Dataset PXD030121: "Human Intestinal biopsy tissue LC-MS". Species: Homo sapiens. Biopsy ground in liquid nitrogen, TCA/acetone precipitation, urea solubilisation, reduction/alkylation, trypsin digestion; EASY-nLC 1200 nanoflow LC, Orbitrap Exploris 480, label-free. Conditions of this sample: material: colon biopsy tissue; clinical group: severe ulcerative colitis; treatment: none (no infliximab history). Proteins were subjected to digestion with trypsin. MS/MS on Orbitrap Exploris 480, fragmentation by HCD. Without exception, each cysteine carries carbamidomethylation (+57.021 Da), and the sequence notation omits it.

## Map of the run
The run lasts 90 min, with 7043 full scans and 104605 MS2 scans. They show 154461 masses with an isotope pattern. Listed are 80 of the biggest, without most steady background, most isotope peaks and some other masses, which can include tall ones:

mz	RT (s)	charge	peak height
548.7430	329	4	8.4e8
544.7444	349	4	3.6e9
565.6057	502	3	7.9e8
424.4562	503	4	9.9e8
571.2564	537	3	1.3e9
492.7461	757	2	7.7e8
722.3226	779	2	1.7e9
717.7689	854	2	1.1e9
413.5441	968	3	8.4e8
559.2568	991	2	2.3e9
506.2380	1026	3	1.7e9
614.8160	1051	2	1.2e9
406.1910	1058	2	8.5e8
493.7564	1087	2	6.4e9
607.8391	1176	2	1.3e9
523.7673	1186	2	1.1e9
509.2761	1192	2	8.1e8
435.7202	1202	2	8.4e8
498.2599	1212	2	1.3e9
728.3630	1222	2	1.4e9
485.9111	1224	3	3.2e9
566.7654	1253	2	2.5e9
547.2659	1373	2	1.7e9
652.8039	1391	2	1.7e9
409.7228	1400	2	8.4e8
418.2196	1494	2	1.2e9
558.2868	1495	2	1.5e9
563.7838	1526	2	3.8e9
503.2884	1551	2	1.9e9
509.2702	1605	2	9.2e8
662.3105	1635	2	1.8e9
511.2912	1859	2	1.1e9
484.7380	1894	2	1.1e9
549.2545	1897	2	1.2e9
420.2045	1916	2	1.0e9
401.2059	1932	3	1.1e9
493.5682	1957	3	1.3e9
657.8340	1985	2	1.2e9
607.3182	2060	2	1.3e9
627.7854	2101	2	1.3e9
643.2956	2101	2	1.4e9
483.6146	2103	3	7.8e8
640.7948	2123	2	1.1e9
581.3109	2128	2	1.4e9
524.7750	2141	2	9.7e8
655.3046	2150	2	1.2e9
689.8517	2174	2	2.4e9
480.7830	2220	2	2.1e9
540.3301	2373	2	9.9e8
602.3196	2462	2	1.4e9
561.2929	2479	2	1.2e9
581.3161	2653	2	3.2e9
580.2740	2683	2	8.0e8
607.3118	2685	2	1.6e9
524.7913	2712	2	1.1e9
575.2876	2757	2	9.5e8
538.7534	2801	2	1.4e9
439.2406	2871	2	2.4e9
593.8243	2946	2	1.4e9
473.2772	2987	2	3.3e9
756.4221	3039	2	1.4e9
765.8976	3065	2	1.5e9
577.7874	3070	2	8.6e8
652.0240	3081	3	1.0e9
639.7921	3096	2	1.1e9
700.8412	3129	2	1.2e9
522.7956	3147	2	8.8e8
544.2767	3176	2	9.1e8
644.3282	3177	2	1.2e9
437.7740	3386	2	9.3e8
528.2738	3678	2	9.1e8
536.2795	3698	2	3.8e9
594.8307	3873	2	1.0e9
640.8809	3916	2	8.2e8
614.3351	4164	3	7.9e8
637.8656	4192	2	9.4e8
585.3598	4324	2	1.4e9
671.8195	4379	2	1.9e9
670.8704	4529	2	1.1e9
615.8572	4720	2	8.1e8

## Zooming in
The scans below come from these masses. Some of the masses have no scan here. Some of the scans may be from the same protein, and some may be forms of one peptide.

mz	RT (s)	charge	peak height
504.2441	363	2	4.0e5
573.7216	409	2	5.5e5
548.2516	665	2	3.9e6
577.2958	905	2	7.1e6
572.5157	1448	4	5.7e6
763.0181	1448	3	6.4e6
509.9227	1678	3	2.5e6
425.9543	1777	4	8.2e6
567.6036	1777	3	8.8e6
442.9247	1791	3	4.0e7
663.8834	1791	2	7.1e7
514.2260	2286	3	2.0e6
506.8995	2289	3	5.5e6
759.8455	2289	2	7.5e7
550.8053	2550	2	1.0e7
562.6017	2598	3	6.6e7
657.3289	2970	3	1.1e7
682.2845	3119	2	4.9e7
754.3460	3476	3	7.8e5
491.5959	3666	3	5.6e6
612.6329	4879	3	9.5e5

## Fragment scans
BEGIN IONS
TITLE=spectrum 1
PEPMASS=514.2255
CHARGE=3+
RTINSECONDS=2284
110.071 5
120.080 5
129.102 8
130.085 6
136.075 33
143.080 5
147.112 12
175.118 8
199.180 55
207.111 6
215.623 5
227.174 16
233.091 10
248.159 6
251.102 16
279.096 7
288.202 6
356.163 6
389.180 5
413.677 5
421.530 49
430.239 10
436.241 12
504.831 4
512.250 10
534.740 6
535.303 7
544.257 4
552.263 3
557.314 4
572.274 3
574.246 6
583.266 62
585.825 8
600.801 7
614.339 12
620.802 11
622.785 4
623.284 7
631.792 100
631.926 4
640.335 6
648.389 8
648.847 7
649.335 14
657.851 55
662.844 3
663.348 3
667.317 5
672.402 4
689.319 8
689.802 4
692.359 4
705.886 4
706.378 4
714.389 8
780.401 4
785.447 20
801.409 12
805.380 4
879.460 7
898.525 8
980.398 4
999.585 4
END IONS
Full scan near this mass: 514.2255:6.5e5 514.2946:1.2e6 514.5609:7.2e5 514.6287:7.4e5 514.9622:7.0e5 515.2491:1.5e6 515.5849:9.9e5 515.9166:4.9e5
Rank 1: YDPPLEDGAMPSAR with a sodium ion in place of a proton (+21.982 Da); the site is not settled [probable, 90%]
Peaks accounted for:
mz,ion
136.075,immonium Y
175.118,y1
207.111,y4-17^2
215.623,y4^2
251.102,a2
279.096,b2
389.180,y11^3
413.677,y8^2
421.530,y12^3
430.239,y4
534.740,y10^2
544.257,y5-17
574.246,PPLED(na) internal
583.266,y11^2
622.785,y12-18^2
623.284,y12-17^2
631.792,y12^2
980.398,b9

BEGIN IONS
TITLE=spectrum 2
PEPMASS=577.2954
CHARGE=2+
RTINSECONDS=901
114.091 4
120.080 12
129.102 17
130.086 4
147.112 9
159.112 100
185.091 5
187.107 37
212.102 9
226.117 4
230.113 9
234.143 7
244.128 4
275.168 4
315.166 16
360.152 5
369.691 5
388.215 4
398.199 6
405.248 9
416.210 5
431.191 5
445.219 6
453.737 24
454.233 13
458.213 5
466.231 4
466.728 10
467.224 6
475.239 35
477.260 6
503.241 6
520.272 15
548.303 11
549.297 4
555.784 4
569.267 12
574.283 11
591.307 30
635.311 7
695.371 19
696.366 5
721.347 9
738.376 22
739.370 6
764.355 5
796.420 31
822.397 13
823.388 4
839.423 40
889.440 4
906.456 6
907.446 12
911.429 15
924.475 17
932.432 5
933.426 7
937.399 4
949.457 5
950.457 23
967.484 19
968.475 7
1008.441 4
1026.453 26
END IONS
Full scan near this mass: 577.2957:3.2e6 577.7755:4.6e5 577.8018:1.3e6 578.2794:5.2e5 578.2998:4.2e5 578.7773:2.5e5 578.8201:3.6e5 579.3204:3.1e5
Rank 1: SVQTFADK(carb)SK [probable, 90%]
Peaks accounted for:
mz,ion
120.080,immonium F
129.102,y1-18
130.086,y1-17
147.112,y1
159.112,a2
187.107,b2
212.102,QT-18 internal
230.113,QT internal
234.143,y2
315.166,b3
369.691,y6^2
388.215,y3-17
398.199,b4-18
405.248,y3
416.210,b4
475.239,y8-18^2
503.241,y4-17
520.272,y4
574.283,y5-17
591.307,y5
721.347,y6-17
738.376,y6
822.397,y7-17
839.423,y7
950.457,y8-17
967.484,y8

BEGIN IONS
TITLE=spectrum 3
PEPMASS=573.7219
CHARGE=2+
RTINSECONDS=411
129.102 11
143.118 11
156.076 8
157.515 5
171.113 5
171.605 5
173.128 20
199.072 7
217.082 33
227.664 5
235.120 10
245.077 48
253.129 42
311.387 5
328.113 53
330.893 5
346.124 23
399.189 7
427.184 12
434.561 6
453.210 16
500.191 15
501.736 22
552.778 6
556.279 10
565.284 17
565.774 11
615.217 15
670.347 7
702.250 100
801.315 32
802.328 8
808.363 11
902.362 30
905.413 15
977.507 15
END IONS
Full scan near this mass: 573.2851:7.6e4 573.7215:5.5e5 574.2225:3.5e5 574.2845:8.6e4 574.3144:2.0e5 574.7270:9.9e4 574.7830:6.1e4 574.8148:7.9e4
Rank 1: DETVSDCSPH [secure, 99%]
Peaks accounted for:
mz,ion
156.076,y1
217.082,a2
235.120,y2-18
245.077,b2
253.129,y2
328.113,b3-18
346.124,b3
427.184,b4-18
500.191,y4
615.217,y5
702.250,y6
801.315,y7
902.362,y8

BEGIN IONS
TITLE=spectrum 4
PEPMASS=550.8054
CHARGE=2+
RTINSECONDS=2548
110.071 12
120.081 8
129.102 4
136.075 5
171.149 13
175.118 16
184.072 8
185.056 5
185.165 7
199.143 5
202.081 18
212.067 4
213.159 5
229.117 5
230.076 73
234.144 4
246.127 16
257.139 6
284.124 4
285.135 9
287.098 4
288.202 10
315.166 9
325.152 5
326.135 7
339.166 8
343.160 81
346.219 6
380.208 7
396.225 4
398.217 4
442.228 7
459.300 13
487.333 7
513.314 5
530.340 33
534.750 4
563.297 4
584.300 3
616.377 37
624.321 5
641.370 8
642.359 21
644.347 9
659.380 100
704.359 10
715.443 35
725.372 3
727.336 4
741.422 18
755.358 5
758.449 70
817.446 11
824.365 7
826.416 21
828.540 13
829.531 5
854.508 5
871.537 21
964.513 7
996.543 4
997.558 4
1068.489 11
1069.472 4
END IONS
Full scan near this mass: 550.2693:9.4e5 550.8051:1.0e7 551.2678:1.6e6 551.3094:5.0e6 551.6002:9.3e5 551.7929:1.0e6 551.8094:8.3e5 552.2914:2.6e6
Rank 1: NDLVEALK(carb)R [probable, 90%]
Peaks accounted for:
mz,ion
175.118,y1
185.165,LV-28 internal
202.081,a2
212.067,b2-18
213.159,LV internal
229.117,DL internal
230.076,b2
315.166,a3
325.152,b3-18
326.135,b3-17
343.160,b3
346.219,y2
442.228,b4
459.300,y3
513.314,y4-17
530.340,y4
641.370,y5-18
642.359,y5-17
659.380,y5
741.422,y6-17
758.449,y6
854.508,y7-17
871.537,y7

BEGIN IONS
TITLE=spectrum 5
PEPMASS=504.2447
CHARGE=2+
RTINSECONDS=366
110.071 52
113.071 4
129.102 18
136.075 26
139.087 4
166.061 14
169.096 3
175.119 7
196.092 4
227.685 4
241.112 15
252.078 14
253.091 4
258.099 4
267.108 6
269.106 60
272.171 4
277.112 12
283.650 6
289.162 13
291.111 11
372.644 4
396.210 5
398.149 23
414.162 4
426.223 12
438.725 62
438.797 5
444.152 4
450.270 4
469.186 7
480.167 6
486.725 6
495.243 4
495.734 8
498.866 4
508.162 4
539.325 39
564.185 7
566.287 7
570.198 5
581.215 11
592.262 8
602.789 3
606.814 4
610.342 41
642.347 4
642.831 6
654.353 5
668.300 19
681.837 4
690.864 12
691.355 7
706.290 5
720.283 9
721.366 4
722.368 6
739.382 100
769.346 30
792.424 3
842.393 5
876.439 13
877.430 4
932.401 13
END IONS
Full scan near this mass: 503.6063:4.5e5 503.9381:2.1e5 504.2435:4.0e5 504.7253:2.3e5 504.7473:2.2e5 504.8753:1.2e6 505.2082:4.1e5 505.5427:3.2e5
Rank 1: MHEALHNR [secure, 99%]
Peaks accounted for:
mz,ion
110.071,immonium H
175.119,y1
241.112,a2
267.108,HE internal
269.106,b2
289.162,y2
398.149,b3
426.223,y3
438.725,y7^2
469.186,b4
495.243,prec-18^2
495.734,prec-17^2
610.342,y5
739.382,y6
876.439,y7

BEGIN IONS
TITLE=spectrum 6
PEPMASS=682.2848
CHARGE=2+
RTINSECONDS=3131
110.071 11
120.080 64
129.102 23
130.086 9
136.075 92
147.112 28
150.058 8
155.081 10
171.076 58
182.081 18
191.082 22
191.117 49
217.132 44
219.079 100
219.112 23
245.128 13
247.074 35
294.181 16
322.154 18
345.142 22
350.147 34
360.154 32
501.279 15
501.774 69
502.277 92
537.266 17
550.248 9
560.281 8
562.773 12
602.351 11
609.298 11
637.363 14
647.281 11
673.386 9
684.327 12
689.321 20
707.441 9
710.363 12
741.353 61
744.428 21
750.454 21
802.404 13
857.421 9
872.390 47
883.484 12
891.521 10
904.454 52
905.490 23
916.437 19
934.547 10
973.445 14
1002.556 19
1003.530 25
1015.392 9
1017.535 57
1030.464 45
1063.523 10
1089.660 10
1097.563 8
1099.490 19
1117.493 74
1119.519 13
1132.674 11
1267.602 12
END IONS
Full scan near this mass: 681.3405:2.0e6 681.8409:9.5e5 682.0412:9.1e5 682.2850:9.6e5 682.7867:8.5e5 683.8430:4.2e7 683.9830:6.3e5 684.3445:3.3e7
Rank 1: DMSGTMGFNEFK [secure, 99%]
Peaks accounted for:
mz,ion
120.080,immonium F
129.102,y1-18
130.086,y1-17
147.112,y1
219.079,a2
247.074,b2
294.181,y2
537.266,y4
550.248,y10-18^2
684.327,y5
741.353,y6
872.390,y7
973.445,y8
1030.464,y9
1099.490,y10-18
1117.493,y10

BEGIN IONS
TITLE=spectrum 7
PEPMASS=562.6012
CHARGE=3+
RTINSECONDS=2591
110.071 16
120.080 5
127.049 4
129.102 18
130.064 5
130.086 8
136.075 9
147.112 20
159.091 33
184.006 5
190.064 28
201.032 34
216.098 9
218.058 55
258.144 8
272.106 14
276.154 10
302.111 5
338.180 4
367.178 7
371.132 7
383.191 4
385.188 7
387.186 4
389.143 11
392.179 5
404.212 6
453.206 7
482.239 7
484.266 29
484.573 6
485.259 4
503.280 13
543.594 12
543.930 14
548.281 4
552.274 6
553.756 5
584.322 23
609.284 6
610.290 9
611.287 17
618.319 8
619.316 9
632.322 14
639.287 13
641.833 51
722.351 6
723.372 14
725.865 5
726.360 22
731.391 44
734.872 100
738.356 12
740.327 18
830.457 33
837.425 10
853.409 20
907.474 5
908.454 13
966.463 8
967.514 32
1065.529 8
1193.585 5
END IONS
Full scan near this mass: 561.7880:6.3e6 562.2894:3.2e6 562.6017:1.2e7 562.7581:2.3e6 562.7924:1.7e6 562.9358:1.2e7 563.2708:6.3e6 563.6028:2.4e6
Rank 1: GCWDSIHVVEVQEK [secure, 99%]
Peaks accounted for:
mz,ion
110.071,immonium H
129.102,y1-18
130.086,y1-17
147.112,y1
159.091,immonium W
190.064,a2
218.058,b2
258.144,y2-18
276.154,y2
302.111,WD internal
338.180,SIH internal
371.132,WDS-18 internal
387.186,y3-17
389.143,WDS internal
404.212,y3
453.206,DSIH internal
484.266,y8^2
503.280,y4
543.594,y13^3
543.930,y13^3 M+1
584.322,y10^2
632.322,y5
641.833,y11^2
725.865,y12-18^2
726.360,y12-17^2
731.391,y6
734.872,y12^2
830.457,y7
967.514,y8

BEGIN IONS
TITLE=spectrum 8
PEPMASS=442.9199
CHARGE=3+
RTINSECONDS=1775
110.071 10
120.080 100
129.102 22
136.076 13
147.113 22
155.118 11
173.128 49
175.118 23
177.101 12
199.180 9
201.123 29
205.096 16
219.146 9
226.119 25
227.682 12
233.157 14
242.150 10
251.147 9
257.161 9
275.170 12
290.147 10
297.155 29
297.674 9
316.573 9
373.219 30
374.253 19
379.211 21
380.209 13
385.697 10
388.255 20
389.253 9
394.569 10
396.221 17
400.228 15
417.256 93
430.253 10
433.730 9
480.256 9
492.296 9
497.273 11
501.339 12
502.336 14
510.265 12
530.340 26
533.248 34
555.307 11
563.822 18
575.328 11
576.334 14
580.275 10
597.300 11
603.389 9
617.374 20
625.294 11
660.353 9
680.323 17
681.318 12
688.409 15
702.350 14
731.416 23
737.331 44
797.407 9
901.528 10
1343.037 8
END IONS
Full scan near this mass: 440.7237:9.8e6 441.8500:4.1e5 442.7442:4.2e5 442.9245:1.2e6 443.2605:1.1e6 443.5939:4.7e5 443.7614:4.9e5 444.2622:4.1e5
Rank 1: LSPQAVNSIAK(carb)R [probable, 90%]
Peaks accounted for:
mz,ion
173.128,a2
175.118,y1
201.123,b2
257.161,y4-17^2
297.155,PQA internal
396.221,PQAV internal
400.228,y3-17
417.256,y3
497.273,b5
510.265,PQAVN internal
530.340,y4
555.307,y10-17^2
563.822,y10^2
597.300,PQAVNS internal
617.374,y5
731.416,y6
797.407,b8
901.528,y8

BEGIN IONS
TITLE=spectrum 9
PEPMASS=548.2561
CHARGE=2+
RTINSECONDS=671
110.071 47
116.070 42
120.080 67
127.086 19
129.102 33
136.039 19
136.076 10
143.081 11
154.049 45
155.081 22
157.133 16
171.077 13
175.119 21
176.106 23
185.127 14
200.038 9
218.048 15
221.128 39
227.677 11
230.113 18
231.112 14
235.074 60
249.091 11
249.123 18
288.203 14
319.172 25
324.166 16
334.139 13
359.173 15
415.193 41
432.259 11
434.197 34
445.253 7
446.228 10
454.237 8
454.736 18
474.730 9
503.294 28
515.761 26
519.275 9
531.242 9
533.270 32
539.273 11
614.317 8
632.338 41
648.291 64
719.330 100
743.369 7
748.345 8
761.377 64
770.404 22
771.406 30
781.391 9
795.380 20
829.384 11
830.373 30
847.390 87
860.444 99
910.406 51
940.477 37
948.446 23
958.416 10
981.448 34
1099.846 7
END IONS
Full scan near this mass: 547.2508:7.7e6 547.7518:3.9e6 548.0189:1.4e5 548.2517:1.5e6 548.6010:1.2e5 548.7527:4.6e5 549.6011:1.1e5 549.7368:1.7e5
Rank 1: FTQADVDSGR [secure, 99%]
Peaks accounted for:
mz,ion
120.080,immonium F
175.119,y1
221.128,a2
231.112,b2-18
249.123,b2
319.172,y3
359.173,b3-18
415.193,y8-18^2
434.197,y4
533.270,y5
648.291,y6
719.330,y7
829.384,y8-18
830.373,y8-17
847.390,y8
948.446,y9

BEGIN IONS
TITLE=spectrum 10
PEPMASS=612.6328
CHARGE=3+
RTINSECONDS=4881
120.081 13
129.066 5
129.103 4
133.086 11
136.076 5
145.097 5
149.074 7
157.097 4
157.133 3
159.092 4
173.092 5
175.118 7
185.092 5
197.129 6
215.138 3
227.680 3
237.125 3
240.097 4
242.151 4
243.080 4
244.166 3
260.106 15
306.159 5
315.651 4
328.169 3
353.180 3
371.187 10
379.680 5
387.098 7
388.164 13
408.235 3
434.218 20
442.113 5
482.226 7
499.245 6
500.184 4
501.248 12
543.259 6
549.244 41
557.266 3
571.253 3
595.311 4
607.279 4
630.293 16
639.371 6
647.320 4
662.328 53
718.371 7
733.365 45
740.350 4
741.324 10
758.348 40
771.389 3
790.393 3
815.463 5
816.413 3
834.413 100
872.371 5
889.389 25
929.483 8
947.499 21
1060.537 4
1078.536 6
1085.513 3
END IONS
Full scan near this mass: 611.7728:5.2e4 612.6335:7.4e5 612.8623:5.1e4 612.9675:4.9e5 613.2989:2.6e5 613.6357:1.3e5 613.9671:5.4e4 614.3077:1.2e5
Rank 1: MQQLEQMLTALDQMR [secure, 99%]
Peaks accounted for:
mz,ion
145.097,TA-28 internal
173.092,TA internal
175.118,y1
197.129,LT-18 internal
215.138,LT internal
242.151,QL internal
243.080,b2-17
260.106,b2
306.159,y2
388.164,b3
434.218,y3
501.248,b4
549.244,y4
630.293,b5
662.328,y5
733.365,y6
741.324,b6-17
758.348,b6
834.413,y7
872.371,b7-17
889.389,b7
929.483,y8-18
947.499,y8
1078.536,y9
1085.513,b9-18

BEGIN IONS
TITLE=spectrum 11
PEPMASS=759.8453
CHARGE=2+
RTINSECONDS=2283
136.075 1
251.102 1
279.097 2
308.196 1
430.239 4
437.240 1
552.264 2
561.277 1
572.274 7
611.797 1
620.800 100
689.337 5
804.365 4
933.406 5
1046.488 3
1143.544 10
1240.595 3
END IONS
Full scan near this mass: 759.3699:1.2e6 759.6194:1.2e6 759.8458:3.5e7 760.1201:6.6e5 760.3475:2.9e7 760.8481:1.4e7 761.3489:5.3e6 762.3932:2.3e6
Relative to scan 1, this peptide measures about 21.98 Da lighter. The peaks in common include that scan's b2 and y4. Shifted by that mass, divided by the ion's charge: scan 1's y11^2 to 572.274, y12^2 to 620.800.
Rank 1: YDPPLEDGAMPSAR [secure, 99%]
Peaks accounted for:
mz,ion
136.075,immonium Y
251.102,a2
279.097,b2
308.196,PPL internal
430.239,y4
437.240,PPLE internal
552.264,PPLED internal
561.277,y5
572.274,y11^2
611.797,y12-18^2
620.800,y12^2
689.337,y7
804.365,y8
933.406,y9
1046.488,y10
1143.544,y11
1240.595,y12

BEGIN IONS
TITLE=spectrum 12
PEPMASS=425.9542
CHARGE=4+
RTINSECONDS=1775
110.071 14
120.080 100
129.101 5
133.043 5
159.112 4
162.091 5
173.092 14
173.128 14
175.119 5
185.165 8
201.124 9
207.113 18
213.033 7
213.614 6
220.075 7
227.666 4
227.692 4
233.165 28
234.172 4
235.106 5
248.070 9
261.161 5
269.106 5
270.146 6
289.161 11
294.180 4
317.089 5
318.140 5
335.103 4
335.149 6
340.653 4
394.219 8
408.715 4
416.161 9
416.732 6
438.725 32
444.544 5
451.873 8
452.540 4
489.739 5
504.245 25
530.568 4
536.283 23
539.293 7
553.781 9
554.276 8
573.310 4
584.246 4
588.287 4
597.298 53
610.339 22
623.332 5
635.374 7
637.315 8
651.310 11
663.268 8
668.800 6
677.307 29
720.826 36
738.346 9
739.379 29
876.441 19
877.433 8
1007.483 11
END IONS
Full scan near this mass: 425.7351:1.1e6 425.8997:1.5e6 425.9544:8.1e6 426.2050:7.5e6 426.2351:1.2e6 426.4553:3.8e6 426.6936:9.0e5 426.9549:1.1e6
Compared with scan 5, this peptide measures about 693.31 Da heavier. The peaks in common include that scan's y1, y2, y5, y6, y7 and y7^2.
Rank 1: IFSCSVMHEALHNR [secure, 99%]
Peaks accounted for:
mz,ion
110.071,immonium H
120.080,immonium F
133.043,immonium C(cam)
175.119,y1
207.113,FS-28 internal
213.614,y3^2
220.075,SC-28 internal
233.165,a2
235.106,FS internal
248.070,SC internal
261.161,b2
269.106,MH internal
289.161,y2
317.089,SCS-18 internal
335.103,SCS internal
438.725,y7^2
451.873,y11^3
504.245,y8^2
553.781,y9^2
588.287,y10-18^2
597.298,y10^2
610.339,y5
668.800,y11-17^2
677.307,y11^2
720.826,y12^2
739.379,y6
876.441,y7
1007.483,y8

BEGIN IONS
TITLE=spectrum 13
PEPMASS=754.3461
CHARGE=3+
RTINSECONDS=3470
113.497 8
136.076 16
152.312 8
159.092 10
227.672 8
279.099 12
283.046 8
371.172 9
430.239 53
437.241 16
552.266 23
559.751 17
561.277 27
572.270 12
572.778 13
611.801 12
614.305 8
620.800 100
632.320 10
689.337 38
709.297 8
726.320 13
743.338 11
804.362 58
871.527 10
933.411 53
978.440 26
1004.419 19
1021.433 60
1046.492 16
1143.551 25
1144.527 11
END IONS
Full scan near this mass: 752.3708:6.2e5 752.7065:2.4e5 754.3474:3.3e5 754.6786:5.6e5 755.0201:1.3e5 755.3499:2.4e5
Compared with scan 11, this peptide measures about 742.34 Da heavier. The peaks in common include scan 11's y5, y7, y8, y9, y10, y11, y11^2 and y12^2. Moved by the same mass: that scan's b2 to 1021.433 (b8 here).
Rank 1: SPWSNK(carb)YDPPLEDGAMPSAR [probable, 85%]
Peaks accounted for:
mz,ion
136.076,immonium Y
159.092,immonium W
371.172,b3
430.239,y4
552.266,PPLED internal
559.751,b9^2
561.277,y5
572.270,y11^2
611.801,y12-18^2
614.305,y6-18
620.800,y12^2
632.320,y6
689.337,y7
726.320,b6-17
743.338,b6
804.362,y8
933.411,y9
1004.419,b8-17
1021.433,b8
1046.492,y10
1143.551,y11

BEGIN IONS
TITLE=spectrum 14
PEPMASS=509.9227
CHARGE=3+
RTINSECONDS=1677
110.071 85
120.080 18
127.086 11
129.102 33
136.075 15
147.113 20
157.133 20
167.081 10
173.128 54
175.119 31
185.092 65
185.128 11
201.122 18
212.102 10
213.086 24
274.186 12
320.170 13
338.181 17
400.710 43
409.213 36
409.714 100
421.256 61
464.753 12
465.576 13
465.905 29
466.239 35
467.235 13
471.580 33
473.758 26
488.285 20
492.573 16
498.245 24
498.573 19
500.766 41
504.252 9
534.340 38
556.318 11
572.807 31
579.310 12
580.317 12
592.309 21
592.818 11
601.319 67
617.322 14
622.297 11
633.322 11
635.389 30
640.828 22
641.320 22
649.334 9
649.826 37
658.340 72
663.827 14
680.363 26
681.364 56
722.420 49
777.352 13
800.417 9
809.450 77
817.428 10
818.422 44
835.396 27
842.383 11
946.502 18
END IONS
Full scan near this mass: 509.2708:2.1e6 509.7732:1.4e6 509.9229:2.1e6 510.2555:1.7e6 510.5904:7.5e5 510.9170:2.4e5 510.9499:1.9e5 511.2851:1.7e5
Rank 1: DPNGPTHSSTLFVR [secure, 99%]
Peaks accounted for:
mz,ion
110.071,immonium H
120.080,immonium F
175.119,y1
185.092,a2
212.102,PN internal
213.086,b2
274.186,y2
421.256,y3
464.753,y8-18^2
471.580,y13^3
473.758,y8^2
504.252,prec-17^3
534.340,y4
572.807,y10^2
592.309,y11-18^2
601.319,y11^2
635.389,y5
649.334,y12-18^2
649.826,y12-17^2
658.340,y12^2
722.420,y6
809.450,y7
946.502,y8

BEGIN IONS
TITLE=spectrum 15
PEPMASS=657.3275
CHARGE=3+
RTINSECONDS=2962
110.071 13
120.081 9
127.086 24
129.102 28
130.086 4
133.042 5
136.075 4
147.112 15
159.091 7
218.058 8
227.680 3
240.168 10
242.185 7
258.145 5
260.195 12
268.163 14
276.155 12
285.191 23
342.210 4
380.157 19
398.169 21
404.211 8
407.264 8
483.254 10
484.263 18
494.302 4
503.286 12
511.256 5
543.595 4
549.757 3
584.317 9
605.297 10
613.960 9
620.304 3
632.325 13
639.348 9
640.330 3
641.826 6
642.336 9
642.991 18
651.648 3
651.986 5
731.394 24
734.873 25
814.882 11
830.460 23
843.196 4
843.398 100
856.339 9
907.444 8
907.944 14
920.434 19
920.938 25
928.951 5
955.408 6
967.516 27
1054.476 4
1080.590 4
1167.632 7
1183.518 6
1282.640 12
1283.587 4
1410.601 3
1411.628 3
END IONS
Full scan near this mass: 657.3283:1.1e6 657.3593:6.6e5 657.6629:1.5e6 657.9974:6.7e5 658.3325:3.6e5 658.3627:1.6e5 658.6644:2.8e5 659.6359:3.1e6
Against scan 7, this peptide measures about 284.18 Da heavier. Shared peaks include scan 7's y6, y7, y8, y8^2, y10^2, y11^2, y12^2 and y13^3.
Rank 1: IK(carb)GCWDSIHVVEVQEK [probable, 90%]
Peaks accounted for:
mz,ion
110.071,immonium H
129.102,y1-18
130.086,y1-17
133.042,immonium C(cam)
147.112,y1
159.091,immonium W
218.058,GC internal
258.145,y2-18
268.163,b2-17
276.155,y2
285.191,b2
342.210,b3
404.211,y3
484.263,y8^2
503.286,y4
543.595,y13^3
584.317,y10^2
620.304,b10^2
632.325,y5
641.826,y11^2
651.648,prec-17^3
651.986,prec-17^3 M+1
731.394,y6
734.873,y12^2
814.882,y13^2
830.460,y7
843.398,y14^2
920.434,y15-17^2
920.938,y15-17^2 M+1
928.951,y15^2
967.516,y8
1080.590,y9
1167.632,y10
1282.640,y11

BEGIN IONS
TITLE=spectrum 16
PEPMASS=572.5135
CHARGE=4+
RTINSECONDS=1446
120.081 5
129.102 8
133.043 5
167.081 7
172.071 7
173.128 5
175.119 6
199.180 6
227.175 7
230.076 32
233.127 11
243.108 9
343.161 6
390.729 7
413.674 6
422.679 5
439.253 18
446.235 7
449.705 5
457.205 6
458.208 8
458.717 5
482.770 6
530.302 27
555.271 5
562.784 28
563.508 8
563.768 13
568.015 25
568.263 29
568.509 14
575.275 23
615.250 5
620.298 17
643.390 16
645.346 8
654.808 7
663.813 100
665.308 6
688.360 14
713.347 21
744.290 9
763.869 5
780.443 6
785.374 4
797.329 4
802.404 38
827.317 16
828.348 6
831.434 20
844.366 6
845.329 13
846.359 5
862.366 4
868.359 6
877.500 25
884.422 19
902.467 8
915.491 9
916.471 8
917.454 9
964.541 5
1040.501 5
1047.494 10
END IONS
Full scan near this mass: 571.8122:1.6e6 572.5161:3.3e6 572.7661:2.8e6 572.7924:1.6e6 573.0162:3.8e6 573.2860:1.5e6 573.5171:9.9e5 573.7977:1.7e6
Rank 1: QMEKDETVSDCSPHIANIGR [secure, 99%]
Peaks accounted for:
mz,ion
133.043,immonium C(cam)
175.119,y1
390.729,y7^2
422.679,b7-18^2
439.253,y8^2
482.770,y9^2
530.302,y5
562.784,y10^2
568.015,prec-18^4
568.263,prec-17^4
568.509,prec-17^4 M+1
615.250,b5-17
620.298,y11^2
643.390,y6
654.808,y12-18^2
663.813,y12^2
713.347,y13^2
744.290,b6-17
763.869,y14^2
780.443,y7
845.329,b7-17
862.366,b7
877.500,y8
964.541,y9

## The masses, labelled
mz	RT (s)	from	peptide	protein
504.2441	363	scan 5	MHEALHNR	IGHG3
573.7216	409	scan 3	DETVSDCSPH	CAPZB
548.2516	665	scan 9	FTQADVDSGR	CSPG4
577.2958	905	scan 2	SVQTFADK(carb)SK	CAPZB
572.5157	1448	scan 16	QMEKDETVSDCSPHIANIGR	CAPZB
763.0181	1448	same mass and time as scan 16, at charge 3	QMEKDETVSDCSPHIANIGR	CAPZB
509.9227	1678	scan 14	DPNGPTHSSTLFVR	TERF2IP
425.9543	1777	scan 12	IFSCSVMHEALHNR	IGHG3
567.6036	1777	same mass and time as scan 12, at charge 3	IFSCSVMHEALHNR	IGHG3
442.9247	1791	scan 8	LSPQAVNSIAK(carb)R	SRI
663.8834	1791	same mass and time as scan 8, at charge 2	LSPQAVNSIAK(carb)R	SRI
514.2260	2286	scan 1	YDPPLEDGAMPSAR plus a sodium ion in place of a proton (+21.982 Da), site not determined	CAPZB
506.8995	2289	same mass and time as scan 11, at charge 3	YDPPLEDGAMPSAR	CAPZB
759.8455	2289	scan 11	YDPPLEDGAMPSAR	CAPZB
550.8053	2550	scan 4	NDLVEALK(carb)R	CAPZB
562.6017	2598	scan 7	GCWDSIHVVEVQEK	CAPZB
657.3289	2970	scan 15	IK(carb)GCWDSIHVVEVQEK	CAPZB
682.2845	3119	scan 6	DMSGTMGFNEFK	SRI
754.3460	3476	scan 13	SPWSNK(carb)YDPPLEDGAMPSAR	CAPZB
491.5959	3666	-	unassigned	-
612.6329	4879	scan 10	MQQLEQMLTALDQMR	STAT3

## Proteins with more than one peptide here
- Scans 1, 2, 3, 4, 7, 11, 13, 15 and 16: 8 peptides of F-actin-capping protein subunit beta (CAPZB, P47756). These scans cover residues 73-92, 144-159, 196-215, 245-254 and 260-268 of its 272 residues.
- Scans 5 and 12: 2 peptides of Immunoglobulin heavy constant gamma 3 (IGHG3, P01860). These scans cover residues 352-365 of its 446 residues.
- Scans 6 and 8: 2 peptides of Sorcin (SRI, P30626). These scans cover residues 85-96 and 136-147 of its 198 residues.